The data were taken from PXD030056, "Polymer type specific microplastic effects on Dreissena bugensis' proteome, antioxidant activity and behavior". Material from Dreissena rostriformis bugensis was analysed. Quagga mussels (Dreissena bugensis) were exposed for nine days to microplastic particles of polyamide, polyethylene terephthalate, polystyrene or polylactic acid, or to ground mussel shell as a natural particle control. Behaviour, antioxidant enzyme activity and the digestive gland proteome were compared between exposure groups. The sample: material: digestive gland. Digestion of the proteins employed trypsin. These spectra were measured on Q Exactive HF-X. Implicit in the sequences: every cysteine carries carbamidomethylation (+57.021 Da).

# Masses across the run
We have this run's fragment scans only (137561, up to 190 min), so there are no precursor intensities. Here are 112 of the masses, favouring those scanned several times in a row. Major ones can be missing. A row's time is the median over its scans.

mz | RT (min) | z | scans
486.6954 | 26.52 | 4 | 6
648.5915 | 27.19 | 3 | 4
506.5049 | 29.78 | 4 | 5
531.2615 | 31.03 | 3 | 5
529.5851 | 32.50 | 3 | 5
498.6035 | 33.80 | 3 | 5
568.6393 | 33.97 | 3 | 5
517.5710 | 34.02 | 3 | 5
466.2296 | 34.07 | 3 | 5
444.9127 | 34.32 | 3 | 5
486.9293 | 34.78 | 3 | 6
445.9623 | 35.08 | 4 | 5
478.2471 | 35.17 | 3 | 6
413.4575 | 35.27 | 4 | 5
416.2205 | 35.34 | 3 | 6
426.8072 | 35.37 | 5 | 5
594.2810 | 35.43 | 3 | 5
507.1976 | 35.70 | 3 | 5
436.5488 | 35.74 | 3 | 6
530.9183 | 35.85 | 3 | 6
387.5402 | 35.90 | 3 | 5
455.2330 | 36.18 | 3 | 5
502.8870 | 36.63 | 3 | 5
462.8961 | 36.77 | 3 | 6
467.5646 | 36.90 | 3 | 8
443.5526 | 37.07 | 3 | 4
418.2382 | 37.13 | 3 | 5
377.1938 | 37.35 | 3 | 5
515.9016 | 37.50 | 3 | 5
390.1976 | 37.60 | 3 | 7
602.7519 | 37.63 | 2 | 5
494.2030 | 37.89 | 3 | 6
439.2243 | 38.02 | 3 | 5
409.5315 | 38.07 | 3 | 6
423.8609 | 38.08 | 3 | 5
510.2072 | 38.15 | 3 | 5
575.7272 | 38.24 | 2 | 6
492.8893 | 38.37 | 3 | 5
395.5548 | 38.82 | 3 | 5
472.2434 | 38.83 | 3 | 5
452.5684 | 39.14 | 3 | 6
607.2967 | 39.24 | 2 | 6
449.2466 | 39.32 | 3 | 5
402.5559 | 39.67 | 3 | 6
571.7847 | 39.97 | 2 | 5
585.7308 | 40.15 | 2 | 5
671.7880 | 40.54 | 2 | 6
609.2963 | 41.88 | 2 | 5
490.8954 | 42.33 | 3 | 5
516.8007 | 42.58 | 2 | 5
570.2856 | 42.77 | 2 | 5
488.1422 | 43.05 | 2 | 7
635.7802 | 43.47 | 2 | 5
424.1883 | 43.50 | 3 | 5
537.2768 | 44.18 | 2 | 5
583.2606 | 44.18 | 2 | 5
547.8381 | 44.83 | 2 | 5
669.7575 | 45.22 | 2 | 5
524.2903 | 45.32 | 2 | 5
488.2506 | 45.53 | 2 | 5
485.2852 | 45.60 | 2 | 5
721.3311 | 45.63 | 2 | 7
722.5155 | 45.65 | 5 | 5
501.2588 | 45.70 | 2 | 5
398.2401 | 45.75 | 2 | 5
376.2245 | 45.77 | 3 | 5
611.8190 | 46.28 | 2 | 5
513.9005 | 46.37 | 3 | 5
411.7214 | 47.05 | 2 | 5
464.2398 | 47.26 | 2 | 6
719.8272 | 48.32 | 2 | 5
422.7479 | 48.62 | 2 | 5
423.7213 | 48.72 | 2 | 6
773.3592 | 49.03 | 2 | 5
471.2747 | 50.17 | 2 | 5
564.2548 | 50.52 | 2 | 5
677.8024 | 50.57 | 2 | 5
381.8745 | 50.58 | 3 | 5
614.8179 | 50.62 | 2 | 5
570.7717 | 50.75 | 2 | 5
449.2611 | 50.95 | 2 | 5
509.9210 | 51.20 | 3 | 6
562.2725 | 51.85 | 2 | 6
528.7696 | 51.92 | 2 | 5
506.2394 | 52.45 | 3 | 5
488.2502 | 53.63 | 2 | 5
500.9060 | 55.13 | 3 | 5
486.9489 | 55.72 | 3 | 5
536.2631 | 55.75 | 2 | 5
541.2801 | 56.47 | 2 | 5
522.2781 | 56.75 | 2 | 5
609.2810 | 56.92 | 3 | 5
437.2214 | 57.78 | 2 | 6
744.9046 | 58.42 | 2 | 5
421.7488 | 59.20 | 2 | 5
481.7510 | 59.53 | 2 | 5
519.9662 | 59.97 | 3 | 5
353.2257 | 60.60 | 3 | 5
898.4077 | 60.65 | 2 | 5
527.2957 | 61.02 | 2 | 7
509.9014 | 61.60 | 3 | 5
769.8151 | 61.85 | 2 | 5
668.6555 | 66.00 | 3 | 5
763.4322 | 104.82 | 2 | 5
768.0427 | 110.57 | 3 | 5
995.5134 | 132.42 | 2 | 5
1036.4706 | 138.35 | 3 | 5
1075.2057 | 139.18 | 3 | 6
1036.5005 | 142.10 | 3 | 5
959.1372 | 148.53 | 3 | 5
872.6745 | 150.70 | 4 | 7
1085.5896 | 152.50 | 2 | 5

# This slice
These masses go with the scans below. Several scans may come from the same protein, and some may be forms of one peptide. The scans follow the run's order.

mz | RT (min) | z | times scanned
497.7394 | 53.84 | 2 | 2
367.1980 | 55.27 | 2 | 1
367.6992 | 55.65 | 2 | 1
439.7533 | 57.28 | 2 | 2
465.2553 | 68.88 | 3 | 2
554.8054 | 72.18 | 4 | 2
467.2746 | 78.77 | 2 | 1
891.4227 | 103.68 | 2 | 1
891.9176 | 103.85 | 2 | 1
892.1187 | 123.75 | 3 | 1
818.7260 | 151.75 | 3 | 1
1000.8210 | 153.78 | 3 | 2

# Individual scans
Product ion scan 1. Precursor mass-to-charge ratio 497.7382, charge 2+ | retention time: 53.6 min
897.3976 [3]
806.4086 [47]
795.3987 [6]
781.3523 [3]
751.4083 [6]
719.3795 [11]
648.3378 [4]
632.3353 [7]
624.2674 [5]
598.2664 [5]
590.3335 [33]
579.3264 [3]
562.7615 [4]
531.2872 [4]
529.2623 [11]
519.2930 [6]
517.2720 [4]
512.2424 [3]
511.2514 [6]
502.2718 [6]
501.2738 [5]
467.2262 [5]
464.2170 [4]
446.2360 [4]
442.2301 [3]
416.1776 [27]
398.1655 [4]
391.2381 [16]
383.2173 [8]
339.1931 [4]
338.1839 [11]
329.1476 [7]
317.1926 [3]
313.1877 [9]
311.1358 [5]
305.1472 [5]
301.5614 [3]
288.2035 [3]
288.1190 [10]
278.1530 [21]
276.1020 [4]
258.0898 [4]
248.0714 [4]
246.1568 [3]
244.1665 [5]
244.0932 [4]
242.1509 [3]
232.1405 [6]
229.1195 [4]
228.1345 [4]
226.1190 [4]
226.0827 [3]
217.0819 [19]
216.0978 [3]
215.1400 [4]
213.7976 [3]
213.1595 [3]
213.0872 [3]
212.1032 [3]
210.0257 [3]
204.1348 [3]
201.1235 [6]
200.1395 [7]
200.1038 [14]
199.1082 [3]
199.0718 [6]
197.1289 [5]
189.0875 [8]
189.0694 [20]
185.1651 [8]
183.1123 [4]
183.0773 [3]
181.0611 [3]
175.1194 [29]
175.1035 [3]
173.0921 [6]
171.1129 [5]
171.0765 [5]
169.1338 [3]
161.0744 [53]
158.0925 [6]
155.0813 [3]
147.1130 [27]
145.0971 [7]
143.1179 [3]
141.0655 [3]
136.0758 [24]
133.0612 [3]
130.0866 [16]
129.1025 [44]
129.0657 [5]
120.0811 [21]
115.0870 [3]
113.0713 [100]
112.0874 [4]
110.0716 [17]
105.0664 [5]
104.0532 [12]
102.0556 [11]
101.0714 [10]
Best candidate: GMSEAQIMK
Probability: 99%
From: sphinganine-1-phosphate aldolase (DPMN_034766, A0A9D4RK11, Dreissena polymorpha)
Interpreted peaks:
- imm Q, 101.07
- imm E, 102.06
- imm M, 104.05
- y(1)-H2O, 129.10
- y(1)-NH3, 130.09
- y(1), 147.11
- a(2), 161.07
- b(2), 189.07
- b(3)-H2O, 258.09
- b(3), 276.10
- y(2), 278.15
- internal-SEA, 288.12
- internal-EAQ-H2O, 311.14
- internal-AQI, 313.19
- internal-EAQ, 329.15
- y(3), 391.24
- internal-SEAQ, 416.18
- internal-EAQI, 442.23
- y(4)-NH3, 502.27
- y(4), 519.29
- y(5), 590.33
- y(6), 719.38
- y(7), 806.41

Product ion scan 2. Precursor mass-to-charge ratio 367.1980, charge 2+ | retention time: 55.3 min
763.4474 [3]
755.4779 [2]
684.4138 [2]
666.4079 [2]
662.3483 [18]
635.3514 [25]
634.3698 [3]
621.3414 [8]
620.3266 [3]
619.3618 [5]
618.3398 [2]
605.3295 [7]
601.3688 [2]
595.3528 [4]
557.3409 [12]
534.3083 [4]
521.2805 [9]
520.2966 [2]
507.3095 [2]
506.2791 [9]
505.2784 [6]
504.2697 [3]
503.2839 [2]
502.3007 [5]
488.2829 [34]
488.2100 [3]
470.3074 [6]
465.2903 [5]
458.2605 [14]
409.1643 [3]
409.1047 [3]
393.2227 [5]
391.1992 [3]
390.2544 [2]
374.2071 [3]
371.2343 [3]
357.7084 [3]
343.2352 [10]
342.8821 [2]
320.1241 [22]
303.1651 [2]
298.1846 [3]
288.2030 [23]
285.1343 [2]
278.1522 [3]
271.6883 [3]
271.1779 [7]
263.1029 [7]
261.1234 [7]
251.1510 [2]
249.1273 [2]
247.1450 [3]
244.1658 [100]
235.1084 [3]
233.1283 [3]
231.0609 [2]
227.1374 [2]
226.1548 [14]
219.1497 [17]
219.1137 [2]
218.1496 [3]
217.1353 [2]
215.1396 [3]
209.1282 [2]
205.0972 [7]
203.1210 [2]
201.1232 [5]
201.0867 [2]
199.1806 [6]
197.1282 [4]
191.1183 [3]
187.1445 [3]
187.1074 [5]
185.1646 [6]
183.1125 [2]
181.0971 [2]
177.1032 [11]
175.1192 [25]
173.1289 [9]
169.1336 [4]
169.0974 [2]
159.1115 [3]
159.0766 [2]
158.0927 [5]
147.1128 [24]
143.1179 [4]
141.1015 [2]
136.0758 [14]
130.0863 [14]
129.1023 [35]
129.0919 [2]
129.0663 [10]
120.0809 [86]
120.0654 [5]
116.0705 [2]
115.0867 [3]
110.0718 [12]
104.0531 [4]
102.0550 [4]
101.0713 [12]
Best candidate: AGFDVPK
Probability: 95%
From: sphinganine-1-phosphate aldolase (DPMN_034766, A0A9D4RK11, Dreissena polymorpha)
Interpreted peaks:
- a(2), 101.07
- imm F, 120.08
- b(2), 129.07
- y(1)-H2O, 129.10
- y(1)-NH3, 130.09
- y(1), 147.11
- y(2)-H2O, 226.15
- y(2)-NH3, 227.14
- y(2), 244.17
- y(5)++, 303.17
- internal-GFD, 320.12
- y(3), 343.24
- y(4), 458.26
- y(5), 605.33
- y(6), 662.35

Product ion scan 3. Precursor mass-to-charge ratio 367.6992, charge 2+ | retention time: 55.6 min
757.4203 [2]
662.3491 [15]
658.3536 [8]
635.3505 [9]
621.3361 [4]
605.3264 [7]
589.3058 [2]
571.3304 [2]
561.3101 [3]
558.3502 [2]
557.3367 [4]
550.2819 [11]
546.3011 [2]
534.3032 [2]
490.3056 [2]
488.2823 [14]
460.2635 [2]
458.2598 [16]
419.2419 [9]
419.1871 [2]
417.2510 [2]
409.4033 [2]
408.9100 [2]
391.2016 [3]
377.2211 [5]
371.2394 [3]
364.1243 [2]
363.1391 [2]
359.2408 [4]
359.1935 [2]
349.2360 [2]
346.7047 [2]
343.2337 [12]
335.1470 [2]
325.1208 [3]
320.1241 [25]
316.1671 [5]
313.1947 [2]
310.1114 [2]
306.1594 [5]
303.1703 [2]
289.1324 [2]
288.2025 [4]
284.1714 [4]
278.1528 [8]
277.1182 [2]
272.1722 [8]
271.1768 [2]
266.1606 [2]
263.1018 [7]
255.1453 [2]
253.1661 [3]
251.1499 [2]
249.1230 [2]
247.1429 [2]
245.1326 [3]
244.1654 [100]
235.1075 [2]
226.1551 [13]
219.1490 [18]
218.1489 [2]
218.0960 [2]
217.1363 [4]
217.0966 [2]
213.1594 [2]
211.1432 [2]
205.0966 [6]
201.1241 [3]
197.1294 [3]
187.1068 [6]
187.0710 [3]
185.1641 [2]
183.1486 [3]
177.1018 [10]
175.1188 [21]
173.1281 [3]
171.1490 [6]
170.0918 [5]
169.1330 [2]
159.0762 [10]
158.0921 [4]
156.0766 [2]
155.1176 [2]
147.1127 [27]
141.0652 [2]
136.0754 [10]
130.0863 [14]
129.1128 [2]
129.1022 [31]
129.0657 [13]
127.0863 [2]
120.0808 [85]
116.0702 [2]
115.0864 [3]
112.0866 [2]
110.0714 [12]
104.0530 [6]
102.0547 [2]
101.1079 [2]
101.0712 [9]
Best candidate: AGFDVPK via the M+1 peak
Probability: 99%
From: sphinganine-1-phosphate aldolase (DPMN_034766, A0A9D4RK11, Dreissena polymorpha)
Interpreted peaks:
- a(2), 101.07
- imm K, 101.11
- imm F, 120.08
- b(2), 129.07
- y(1)-H2O, 129.10
- y(1)-NH3, 130.09
- y(1), 147.11
- internal-VP-CO, 169.13
- internal-GF-CO, 177.10
- internal-VP, 197.13
- internal-GF, 205.10
- y(2)-H2O, 226.16
- internal-FD-CO, 235.11
- y(2), 244.17
- internal-FD, 263.10
- y(5)++, 303.17
- internal-GFD, 320.12
- y(3), 343.23
- y(4), 458.26
- y(5), 605.33
- y(6), 662.35

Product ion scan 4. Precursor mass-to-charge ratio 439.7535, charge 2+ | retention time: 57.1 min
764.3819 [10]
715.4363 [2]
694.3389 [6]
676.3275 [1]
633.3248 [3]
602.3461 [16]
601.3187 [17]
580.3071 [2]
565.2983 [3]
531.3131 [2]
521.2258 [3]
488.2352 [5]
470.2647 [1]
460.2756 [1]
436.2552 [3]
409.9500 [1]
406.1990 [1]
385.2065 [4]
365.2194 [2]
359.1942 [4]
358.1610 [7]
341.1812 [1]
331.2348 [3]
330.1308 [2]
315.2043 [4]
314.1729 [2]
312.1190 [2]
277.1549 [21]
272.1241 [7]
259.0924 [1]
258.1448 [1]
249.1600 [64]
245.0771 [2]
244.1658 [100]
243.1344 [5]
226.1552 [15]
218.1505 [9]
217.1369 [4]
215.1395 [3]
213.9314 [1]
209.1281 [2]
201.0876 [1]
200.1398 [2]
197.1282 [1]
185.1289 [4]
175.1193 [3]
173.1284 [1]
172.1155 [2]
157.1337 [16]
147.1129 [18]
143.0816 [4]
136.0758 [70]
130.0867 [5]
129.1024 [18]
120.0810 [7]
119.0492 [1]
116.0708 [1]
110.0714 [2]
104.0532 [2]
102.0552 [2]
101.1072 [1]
Best candidate: YIAAELAK
Probability: 99%
From: sphinganine-1-phosphate aldolase (DPMN_034766, A0A9D4RK11, Dreissena polymorpha)
Interpreted peaks:
- imm K, 101.11
- imm E, 102.06
- y(1)-H2O, 129.10
- y(1)-NH3, 130.09
- imm Y, 136.08
- internal-AA, 143.08
- y(1), 147.11
- internal-IA-CO, 157.13
- internal-IA, 185.13
- y(2)-H2O, 200.14
- internal-AE, 201.09
- internal-EL-CO, 215.14
- y(2), 218.15
- internal-EL, 243.13
- a(2), 249.16
- internal-AAE, 272.12
- b(2), 277.15
- internal-AEL, 314.17
- y(3), 331.23
- internal-IAAE, 385.21
- y(4), 460.28
- y(5), 531.31
- y(6), 602.35
- y(7), 715.44
Further peaks fit a co-eluting peptide: LYLEDPK [z=2] - y(2) 244.17, y(3) 359.19, y(4) 488.24, y(5) 601.32, y(6) 764.38

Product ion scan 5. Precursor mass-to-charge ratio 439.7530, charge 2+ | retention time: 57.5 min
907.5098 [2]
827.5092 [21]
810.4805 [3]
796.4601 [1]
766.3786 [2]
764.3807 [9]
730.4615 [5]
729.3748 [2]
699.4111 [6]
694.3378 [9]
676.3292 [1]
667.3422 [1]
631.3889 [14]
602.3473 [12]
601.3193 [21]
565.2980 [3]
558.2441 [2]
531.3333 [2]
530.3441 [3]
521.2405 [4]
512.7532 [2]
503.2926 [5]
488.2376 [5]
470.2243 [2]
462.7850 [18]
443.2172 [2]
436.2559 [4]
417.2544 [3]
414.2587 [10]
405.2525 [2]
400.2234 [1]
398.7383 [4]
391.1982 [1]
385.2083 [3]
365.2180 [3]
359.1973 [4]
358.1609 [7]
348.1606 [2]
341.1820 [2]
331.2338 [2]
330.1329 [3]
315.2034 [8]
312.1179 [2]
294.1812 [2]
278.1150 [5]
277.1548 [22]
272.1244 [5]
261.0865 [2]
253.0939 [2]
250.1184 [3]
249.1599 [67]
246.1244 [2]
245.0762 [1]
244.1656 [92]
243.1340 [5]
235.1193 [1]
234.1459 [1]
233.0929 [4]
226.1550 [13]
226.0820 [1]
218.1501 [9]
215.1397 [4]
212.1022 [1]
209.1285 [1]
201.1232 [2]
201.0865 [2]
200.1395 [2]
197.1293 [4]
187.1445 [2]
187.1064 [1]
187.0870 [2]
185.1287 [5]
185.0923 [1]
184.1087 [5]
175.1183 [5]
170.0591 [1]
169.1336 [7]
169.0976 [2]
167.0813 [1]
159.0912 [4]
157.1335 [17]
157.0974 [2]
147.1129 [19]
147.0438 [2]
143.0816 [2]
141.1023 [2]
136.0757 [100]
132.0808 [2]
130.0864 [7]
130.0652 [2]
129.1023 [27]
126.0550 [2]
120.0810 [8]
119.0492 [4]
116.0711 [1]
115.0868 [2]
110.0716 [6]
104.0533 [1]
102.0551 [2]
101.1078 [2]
The same precursor as scan 4 and at about the same time. Recurring here: scan 4's b(2), y(1), y(2), y(3) and y(6).
Best candidate: YIAAELAK
Probability: 85%
From: sphinganine-1-phosphate aldolase (DPMN_034766, A0A9D4RK11, Dreissena polymorpha)
Interpreted peaks:
- imm K, 101.11
- imm E, 102.06
- y(1)-H2O, 129.10
- y(1)-NH3, 130.09
- imm Y, 136.08
- y(1), 147.11
- y(2)-H2O, 200.14
- y(2)-NH3, 201.12
- y(2), 218.15
- a(2), 249.16
- internal-AAE, 272.12
- b(2), 277.15
- y(3), 331.23
- internal-IAAE, 385.21
- y(6), 602.35
Further peaks fit a co-eluting peptide: IYNPPVTLNRK [z=3] - b(3) 391.20, y(3) 417.25, y(4) 530.34, y(5) 631.39, y(6) 730.46, y(7) 827.51

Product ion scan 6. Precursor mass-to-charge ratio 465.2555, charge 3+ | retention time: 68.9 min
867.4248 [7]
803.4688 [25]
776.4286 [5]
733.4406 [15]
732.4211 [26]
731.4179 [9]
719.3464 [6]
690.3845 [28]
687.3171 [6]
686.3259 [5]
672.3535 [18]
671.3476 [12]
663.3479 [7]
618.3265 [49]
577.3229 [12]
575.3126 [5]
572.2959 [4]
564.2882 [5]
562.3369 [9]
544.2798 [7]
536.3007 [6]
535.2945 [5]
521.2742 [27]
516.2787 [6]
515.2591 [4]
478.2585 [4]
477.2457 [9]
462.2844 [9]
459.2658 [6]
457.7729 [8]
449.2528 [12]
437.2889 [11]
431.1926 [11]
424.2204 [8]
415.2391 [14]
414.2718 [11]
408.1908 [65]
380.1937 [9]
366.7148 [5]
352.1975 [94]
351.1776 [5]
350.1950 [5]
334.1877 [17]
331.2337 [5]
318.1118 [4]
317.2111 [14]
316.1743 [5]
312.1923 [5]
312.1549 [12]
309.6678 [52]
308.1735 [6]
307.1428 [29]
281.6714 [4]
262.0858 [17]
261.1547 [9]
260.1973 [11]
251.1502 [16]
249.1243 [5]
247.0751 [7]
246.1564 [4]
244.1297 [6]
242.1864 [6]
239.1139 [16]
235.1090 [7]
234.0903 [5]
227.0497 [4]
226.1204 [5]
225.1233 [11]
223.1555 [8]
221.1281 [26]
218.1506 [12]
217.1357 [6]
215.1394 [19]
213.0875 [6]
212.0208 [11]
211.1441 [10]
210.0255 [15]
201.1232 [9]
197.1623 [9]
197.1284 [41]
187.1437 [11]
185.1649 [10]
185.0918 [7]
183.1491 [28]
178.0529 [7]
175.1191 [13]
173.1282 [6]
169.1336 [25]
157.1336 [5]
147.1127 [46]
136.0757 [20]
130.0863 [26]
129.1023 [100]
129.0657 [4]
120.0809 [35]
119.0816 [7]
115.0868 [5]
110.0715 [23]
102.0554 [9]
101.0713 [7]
Best candidate: ITHIPVDPITCK
Probability: 99%
From: sphinganine-1-phosphate aldolase (DPMN_034766, A0A9D4RK11, Dreissena polymorpha)
Interpreted peaks:
- imm H, 110.07
- y(1)-H2O, 129.10
- y(1)-NH3, 130.09
- y(1), 147.11
- a(2), 187.14
- b(2)-H2O, 197.13
- b(2), 215.14
- b(5)++, 281.67
- y(2), 307.14
- y(5)++, 309.67
- internal-PVD, 312.15
- internal-PIT, 312.19
- b(3)-H2O, 334.19
- b(3), 352.20
- y(3), 408.19
- internal-THIP, 449.25
- y(4), 521.27
- b(5), 562.34
- y(5), 618.33
- b(7), 776.43

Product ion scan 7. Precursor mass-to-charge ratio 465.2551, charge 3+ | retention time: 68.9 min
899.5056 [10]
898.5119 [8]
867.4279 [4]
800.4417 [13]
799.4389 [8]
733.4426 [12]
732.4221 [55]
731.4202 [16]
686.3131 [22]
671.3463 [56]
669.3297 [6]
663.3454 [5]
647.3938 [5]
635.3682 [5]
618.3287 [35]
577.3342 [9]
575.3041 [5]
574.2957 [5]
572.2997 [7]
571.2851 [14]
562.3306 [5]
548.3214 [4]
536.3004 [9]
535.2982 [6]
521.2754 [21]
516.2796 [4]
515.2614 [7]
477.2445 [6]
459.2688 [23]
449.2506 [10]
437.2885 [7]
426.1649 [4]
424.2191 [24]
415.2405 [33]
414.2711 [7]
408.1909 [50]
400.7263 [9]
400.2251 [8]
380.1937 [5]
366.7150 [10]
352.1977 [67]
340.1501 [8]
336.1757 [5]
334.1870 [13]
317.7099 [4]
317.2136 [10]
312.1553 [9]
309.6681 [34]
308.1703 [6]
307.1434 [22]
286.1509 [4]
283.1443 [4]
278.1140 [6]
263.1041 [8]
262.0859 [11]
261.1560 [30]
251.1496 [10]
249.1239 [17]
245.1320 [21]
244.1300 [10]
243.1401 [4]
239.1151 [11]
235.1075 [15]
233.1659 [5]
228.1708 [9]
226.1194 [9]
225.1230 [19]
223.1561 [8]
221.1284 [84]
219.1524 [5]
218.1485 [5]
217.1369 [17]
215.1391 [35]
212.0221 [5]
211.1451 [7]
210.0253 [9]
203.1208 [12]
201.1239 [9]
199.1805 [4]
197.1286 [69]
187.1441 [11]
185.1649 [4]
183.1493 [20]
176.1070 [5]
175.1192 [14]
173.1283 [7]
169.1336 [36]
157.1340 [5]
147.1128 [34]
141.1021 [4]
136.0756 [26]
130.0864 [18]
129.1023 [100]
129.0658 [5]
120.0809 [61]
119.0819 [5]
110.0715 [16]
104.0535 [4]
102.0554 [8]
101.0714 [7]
Same precursor as scan 6 and at about the same time. The peaks in common include that scan's b(3), b(5), y(1), y(2), y(3), y(4), y(5) and y(5)++.
Best candidate: ITHIPVDPITCK
Probability: 99%
From: sphinganine-1-phosphate aldolase (DPMN_034766, A0A9D4RK11, Dreissena polymorpha)
Interpreted peaks:
- imm H, 110.07
- y(1)-H2O, 129.10
- y(1)-NH3, 130.09
- y(1), 147.11
- a(2), 187.14
- b(2)-H2O, 197.13
- b(2), 215.14
- y(2), 307.14
- y(5)++, 309.67
- internal-PVD, 312.16
- b(3)-H2O, 334.19
- b(3), 352.20
- y(3), 408.19
- internal-THIP, 449.25
- y(4), 521.28
- b(5), 562.33
- y(5), 618.33
Further peaks fit a co-eluting peptide: TFIMVKPDGVQR [z=3] - y(1) 175.12, b(2) 249.12, y(4) 459.27, y(5) 574.30, y(6) 671.35, y(7) 799.44, y(8) 898.51

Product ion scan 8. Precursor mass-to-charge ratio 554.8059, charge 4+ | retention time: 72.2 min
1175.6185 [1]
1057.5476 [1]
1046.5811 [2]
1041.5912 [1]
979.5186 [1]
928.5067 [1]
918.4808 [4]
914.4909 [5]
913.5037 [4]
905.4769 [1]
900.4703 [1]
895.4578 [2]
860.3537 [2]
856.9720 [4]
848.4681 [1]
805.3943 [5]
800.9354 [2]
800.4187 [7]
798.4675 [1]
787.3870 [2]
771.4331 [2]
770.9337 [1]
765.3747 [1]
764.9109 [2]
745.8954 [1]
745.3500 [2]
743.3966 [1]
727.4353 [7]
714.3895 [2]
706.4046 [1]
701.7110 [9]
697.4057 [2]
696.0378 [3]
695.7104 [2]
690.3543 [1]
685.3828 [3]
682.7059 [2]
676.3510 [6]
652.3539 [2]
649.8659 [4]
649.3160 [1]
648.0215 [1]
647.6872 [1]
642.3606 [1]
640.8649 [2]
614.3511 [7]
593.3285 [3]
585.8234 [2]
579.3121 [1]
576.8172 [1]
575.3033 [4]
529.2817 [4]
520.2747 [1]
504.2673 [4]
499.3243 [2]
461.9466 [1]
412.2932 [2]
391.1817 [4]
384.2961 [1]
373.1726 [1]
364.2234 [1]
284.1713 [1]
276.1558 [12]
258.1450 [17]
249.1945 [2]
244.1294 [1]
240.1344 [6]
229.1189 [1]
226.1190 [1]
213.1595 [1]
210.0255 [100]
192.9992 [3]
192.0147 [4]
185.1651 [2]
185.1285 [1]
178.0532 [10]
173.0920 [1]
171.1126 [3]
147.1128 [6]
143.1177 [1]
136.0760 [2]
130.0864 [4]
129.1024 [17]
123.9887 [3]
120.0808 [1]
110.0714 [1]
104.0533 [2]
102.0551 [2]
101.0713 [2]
Best candidate: LSGGLMKIAEASEQLAILNEK via the M+1 peak
Probability: 30%
Close rivals: KVATDVAQNVAPYLEEARLK via the M+1 peak - 5%
Interpreted peaks for the leading candidate:
- imm Q, 101.07
- imm E, 102.06
- imm M, 104.05
- y(1)-H2O, 129.10
- y(1)-NH3, 130.09
- y(1), 147.11
- b(3)-H2O, 240.13
- b(3), 258.15
- y(2), 276.16
- y(3)-NH3, 373.17
- b(15)++, 764.91
- b(16)++, 800.42
- b(17)-NH3++, 848.47
- b(17)++, 856.97
- b(18)++, 913.50
- y(18)++, 979.52

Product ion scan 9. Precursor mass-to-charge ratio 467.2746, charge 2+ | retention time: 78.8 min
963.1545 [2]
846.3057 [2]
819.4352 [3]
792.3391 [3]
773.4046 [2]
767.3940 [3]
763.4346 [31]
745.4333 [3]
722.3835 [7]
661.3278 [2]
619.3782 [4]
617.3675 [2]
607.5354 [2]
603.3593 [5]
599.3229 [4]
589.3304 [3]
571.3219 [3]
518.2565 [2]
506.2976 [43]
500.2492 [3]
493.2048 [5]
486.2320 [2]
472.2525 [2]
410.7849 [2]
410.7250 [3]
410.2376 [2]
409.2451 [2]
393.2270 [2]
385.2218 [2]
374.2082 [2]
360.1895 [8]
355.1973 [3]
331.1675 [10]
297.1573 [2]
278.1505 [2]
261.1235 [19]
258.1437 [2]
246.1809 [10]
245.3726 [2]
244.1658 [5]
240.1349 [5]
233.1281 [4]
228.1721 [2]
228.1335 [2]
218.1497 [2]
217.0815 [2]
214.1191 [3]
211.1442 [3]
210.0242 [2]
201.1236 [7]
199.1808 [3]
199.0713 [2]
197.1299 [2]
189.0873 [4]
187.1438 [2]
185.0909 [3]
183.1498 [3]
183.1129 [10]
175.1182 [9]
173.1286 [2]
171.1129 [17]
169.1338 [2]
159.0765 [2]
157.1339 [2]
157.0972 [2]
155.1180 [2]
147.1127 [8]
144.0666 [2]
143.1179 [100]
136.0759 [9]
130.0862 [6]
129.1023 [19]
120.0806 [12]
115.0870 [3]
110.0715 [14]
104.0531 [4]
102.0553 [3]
Best candidate: GIGSLPYVK
Probability: 99%
From: sphinganine-1-phosphate aldolase (DPMN_034766, A0A9D4RK11, Dreissena polymorpha)
Interpreted peaks:
- y(1)-H2O, 129.10
- y(1)-NH3, 130.09
- imm Y, 136.08
- a(2), 143.12
- y(1), 147.11
- b(2), 171.11
- internal-SL-CO, 173.13
- internal-SL-H2O, 183.11
- internal-LP-CO, 183.15
- internal-SL, 201.12
- internal-LP, 211.14
- b(3), 228.13
- y(2)-H2O, 228.17
- internal-PY-CO, 233.13
- internal-IGS-H2O, 240.13
- y(2), 246.18
- internal-IGS, 258.14
- internal-PY, 261.12
- b(4)-H2O, 297.16
- internal-GSLP, 355.20
- internal-PYV, 360.19
- internal-LPY, 374.21
- y(3), 409.25
- b(5)-H2O, 410.24
- y(4), 506.30
- y(5), 619.38
- y(7), 763.43

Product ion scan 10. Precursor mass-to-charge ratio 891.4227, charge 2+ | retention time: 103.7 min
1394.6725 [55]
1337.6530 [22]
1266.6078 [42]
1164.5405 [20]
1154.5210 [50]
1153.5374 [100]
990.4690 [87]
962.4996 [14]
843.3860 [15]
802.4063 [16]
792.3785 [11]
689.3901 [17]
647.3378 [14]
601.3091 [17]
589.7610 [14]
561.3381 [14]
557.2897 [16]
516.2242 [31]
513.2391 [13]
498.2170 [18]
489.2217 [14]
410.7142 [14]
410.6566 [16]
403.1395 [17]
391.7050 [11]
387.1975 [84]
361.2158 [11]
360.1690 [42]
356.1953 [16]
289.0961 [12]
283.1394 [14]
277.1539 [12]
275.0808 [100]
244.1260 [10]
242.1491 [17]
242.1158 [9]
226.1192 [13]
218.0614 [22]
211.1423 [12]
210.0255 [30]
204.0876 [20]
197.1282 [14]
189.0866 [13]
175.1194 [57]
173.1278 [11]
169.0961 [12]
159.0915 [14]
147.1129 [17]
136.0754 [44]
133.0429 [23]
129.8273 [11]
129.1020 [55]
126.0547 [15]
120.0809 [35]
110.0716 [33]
Best candidate: CGGIGAIYGMSQSIPDR
Probability: 99%
From: sphinganine-1-phosphate aldolase (DPMN_034766, A0A9D4RK11, Dreissena polymorpha)
Interpreted peaks:
- a(1), 133.04
- imm Y, 136.08
- y(1), 175.12
- internal-IP, 211.14
- b(2), 218.06
- internal-IGA, 242.15
- b(3), 275.08
- internal-IY, 277.15
- y(3), 387.20
- b(6)-H2O, 498.22
- b(6), 516.22
- b(8), 792.38
- y(7), 802.41
- y(9), 990.47
- y(10), 1153.54
- y(11), 1266.61
- y(12), 1337.65
- y(13), 1394.67

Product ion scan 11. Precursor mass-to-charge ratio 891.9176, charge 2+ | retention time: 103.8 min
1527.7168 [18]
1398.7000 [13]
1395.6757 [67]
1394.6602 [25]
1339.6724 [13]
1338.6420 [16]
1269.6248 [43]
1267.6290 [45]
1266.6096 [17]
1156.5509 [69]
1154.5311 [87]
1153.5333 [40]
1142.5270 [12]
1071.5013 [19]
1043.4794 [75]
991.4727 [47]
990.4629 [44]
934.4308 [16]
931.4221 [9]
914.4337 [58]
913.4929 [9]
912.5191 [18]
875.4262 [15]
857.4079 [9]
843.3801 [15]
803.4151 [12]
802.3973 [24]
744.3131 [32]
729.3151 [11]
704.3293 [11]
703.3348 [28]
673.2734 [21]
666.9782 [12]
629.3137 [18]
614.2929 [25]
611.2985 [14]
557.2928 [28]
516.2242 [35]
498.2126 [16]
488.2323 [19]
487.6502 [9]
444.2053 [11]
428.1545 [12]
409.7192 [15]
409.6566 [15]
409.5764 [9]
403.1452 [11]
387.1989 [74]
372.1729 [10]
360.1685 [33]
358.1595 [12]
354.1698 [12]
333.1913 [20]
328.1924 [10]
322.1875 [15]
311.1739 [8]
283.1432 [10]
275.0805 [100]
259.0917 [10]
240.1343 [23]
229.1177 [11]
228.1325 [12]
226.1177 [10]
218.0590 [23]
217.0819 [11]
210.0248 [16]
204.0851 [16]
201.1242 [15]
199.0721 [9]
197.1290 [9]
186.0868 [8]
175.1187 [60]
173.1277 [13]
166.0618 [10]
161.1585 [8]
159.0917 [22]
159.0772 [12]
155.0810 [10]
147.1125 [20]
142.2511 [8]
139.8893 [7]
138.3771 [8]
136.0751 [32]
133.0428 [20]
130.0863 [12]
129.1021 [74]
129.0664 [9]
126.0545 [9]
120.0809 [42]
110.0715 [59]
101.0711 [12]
Best candidate: CGGIGAIYGMSQSIPDR via the M+1 peak
Probability: 99%
From: sphinganine-1-phosphate aldolase (DPMN_034766, A0A9D4RK11, Dreissena polymorpha)
Interpreted peaks:
- imm Q, 101.07
- a(1), 133.04
- imm Y, 136.08
- y(1), 175.12
- b(2), 218.06
- internal-GGI, 228.13
- b(3), 275.08
- y(3), 387.20
- b(6)-H2O, 498.21
- b(6), 516.22
- b(7)-H2O, 611.30
- b(7), 629.31
- y(7), 802.40
- y(9), 990.46
- y(9) isotope, 991.47
- y(10), 1153.53
- y(10) isotope, 1154.53
- y(11), 1266.61
- y(13), 1394.66
- y(13) isotope, 1395.68

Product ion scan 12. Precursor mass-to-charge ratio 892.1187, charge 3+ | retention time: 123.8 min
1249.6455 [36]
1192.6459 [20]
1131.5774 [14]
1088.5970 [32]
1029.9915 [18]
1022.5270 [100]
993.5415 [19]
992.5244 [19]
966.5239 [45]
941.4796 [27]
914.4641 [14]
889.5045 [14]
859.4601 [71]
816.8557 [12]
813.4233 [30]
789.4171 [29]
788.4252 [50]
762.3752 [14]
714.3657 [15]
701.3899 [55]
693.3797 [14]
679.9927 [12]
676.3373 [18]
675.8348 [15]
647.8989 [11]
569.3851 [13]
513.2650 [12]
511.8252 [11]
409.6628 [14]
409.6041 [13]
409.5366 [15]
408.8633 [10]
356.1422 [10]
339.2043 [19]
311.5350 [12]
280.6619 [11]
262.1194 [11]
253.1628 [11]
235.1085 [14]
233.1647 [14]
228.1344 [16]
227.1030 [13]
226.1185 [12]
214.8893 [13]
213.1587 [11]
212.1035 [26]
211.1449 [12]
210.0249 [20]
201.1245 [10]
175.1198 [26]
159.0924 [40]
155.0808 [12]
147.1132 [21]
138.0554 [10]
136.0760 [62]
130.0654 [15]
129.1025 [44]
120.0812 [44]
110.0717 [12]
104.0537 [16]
Best candidate: KYQFFVQPNWSGGIYASPTLAGSR
Probability: 90%
From: sphinganine-1-phosphate aldolase (DPMN_034766, A0A9D4RK11, Dreissena polymorpha)
Interpreted peaks:
- imm F, 120.08
- imm Y, 136.08
- imm W, 159.09
- y(1), 175.12
- internal-PN, 212.10
- internal-QP, 226.12
- internal-VQ, 228.13
- internal-YA, 235.11
- y(7), 701.39
- b(5), 714.37
- y(8), 788.43
- b(6), 813.42
- y(9), 859.46
- b(7), 941.48
- y(10), 1022.53
- y(12), 1192.65
- y(13), 1249.65

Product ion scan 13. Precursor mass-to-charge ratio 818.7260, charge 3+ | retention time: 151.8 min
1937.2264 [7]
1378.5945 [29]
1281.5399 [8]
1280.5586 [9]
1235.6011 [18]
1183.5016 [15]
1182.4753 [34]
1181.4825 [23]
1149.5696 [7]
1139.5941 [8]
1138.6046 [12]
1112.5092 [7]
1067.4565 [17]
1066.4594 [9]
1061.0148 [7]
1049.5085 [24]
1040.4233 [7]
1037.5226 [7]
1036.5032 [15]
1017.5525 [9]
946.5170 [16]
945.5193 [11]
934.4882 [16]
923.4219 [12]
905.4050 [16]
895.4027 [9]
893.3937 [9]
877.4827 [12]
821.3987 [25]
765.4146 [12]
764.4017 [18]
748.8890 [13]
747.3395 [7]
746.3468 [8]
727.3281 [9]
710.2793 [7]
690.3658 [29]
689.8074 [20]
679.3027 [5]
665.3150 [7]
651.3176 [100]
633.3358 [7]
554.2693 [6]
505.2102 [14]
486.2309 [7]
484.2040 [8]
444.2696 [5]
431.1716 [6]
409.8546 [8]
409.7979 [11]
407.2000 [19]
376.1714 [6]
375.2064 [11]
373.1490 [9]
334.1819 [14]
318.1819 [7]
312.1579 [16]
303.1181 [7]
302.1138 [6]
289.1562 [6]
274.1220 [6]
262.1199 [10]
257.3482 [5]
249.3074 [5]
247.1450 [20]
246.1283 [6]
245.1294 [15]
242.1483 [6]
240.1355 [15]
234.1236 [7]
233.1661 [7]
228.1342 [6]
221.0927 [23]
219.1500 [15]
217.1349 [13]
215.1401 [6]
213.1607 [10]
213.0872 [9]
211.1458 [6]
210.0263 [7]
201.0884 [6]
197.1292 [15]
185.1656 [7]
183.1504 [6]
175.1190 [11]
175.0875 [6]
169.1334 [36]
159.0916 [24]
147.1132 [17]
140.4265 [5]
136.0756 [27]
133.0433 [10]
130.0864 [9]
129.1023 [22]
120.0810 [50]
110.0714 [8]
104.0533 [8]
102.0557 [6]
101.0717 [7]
Best candidate: YGIPVHTDCCLGGFLIPFMEK
Probability: 90%
From: sphinganine-1-phosphate aldolase (DPMN_034766, A0A9D4RK11, Dreissena polymorpha)
Interpreted peaks:
- imm E, 102.06
- imm M, 104.05
- imm H, 110.07
- imm F, 120.08
- y(1)-H2O, 129.10
- y(1)-NH3, 130.09
- imm C(cam), 133.04
- imm Y, 136.08
- y(1), 147.11
- b(2), 221.09
- internal-LGG, 228.13
- internal-GGF, 262.12
- internal-GFL, 318.18
- b(3), 334.18
- internal-LGGF, 375.21
- internal-PFM, 376.17
- y(3), 407.20
- internal-PFME, 505.21
- y(4), 554.27
- y(5), 651.32
- y(6), 764.40
- y(7), 877.48
- y(18)++, 1061.01
- y(10), 1138.60

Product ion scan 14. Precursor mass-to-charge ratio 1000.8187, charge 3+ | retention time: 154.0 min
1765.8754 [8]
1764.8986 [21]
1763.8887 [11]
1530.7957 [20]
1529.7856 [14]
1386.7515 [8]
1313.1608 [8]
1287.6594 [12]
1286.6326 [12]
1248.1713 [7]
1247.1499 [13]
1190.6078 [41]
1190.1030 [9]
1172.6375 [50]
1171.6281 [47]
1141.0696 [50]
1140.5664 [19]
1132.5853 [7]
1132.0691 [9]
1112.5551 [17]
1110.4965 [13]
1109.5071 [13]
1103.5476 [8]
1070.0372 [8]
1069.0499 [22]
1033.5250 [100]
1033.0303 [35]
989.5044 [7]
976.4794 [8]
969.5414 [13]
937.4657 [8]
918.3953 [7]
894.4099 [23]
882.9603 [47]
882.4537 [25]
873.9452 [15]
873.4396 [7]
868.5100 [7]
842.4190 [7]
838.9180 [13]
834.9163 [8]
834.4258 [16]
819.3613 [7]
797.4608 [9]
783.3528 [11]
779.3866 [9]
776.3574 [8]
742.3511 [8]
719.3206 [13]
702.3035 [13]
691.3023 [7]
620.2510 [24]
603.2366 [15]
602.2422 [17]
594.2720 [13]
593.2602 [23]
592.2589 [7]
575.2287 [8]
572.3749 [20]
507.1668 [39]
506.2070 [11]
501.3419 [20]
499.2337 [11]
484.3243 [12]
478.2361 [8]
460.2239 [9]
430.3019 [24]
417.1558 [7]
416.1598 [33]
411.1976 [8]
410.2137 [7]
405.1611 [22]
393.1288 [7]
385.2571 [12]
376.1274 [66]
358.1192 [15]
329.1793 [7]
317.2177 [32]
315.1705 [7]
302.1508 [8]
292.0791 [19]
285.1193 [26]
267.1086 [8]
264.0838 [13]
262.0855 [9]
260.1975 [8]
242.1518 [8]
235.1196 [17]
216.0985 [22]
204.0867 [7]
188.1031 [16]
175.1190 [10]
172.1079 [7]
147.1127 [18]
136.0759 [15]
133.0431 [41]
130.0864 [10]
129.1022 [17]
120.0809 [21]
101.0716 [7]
Best candidate: NTCMLVGSAPGFPHGSVDPMEEIAALGLK via the M+2 peak
Probability: 99%
From: sphinganine-1-phosphate aldolase (DPMN_034766, A0A9D4RK11, Dreissena polymorpha)
Interpreted peaks:
- imm F, 120.08
- y(1)-H2O, 129.10
- y(1)-NH3, 130.09
- imm C(cam), 133.04
- y(1), 147.11
- a(2), 188.10
- b(2), 216.10
- internal-ALG, 242.15
- y(2), 260.20
- internal-PGF, 302.15
- y(3), 317.22
- b(3)-H2O, 358.12
- b(3), 376.13
- internal-TCM, 393.13
- internal-CML, 405.16
- y(4), 430.30
- y(5), 501.34
- internal-TCML, 506.21
- b(4), 507.17
- y(6), 572.37
- a(5), 592.26
- a(5) isotope, 593.26
- b(5)-H2O, 602.24
- b(5), 620.25
- b(6)-NH3, 702.30
- b(6), 719.32
- y(17)-H2O++, 873.44
- y(17)-NH3++, 873.95
- y(17)++, 882.45
- y(17)++ isotope, 882.96
- y(20)++, 1033.03
- y(20)++ isotope, 1033.53
- y(22)-NH3++, 1103.55
- y(23)-NH3++, 1132.07
- y(23)++, 1140.57
- y(23)++ isotope, 1141.07
- y(11), 1171.63
- y(11) isotope, 1172.64
- y(24)++, 1190.10
- y(24)++ isotope, 1190.61
- y(15), 1529.79
- y(15) isotope, 1530.80
- y(17), 1763.89
- y(17) isotope, 1764.90

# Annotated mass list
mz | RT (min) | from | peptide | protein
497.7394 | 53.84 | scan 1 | GMSEAQIMK | sphinganine-1-phosphate aldolase (A0A9D4RK11)
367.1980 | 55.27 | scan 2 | AGFDVPK | sphinganine-1-phosphate aldolase (A0A9D4RK11)
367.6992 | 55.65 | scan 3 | AGFDVPK via the M+1 peak | sphinganine-1-phosphate aldolase (A0A9D4RK11)
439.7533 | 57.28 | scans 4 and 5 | YIAAELAK | sphinganine-1-phosphate aldolase (A0A9D4RK11)
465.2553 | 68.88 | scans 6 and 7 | ITHIPVDPITCK | sphinganine-1-phosphate aldolase (A0A9D4RK11)
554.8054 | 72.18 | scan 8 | LSGGLMKIAEASEQLAILNEK via the M+1 peak (only a guess) | -
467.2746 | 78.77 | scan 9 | GIGSLPYVK | sphinganine-1-phosphate aldolase (A0A9D4RK11)
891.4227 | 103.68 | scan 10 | CGGIGAIYGMSQSIPDR | sphinganine-1-phosphate aldolase (A0A9D4RK11)
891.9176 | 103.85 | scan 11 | CGGIGAIYGMSQSIPDR via the M+1 peak | sphinganine-1-phosphate aldolase (A0A9D4RK11)
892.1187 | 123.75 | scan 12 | KYQFFVQPNWSGGIYASPTLAGSR | sphinganine-1-phosphate aldolase (A0A9D4RK11)
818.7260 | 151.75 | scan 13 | YGIPVHTDCCLGGFLIPFMEK | sphinganine-1-phosphate aldolase (A0A9D4RK11)
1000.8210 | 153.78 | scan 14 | NTCMLVGSAPGFPHGSVDPMEEIAALGLK via the M+2 peak | sphinganine-1-phosphate aldolase (A0A9D4RK11)

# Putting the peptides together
- Scans 1, 2, 3, 4, 5, 6, 7, 9, 10, 11, 12, 13 and 14: 9 peptides of sphinganine-1-phosphate aldolase (DPMN_034766, A0A9D4RK11, Dreissena polymorpha). These scans cover residues 103-111, 117-125, 254-265, 278-334, 371-394, 427-434 and 517-533 of its 563 residues.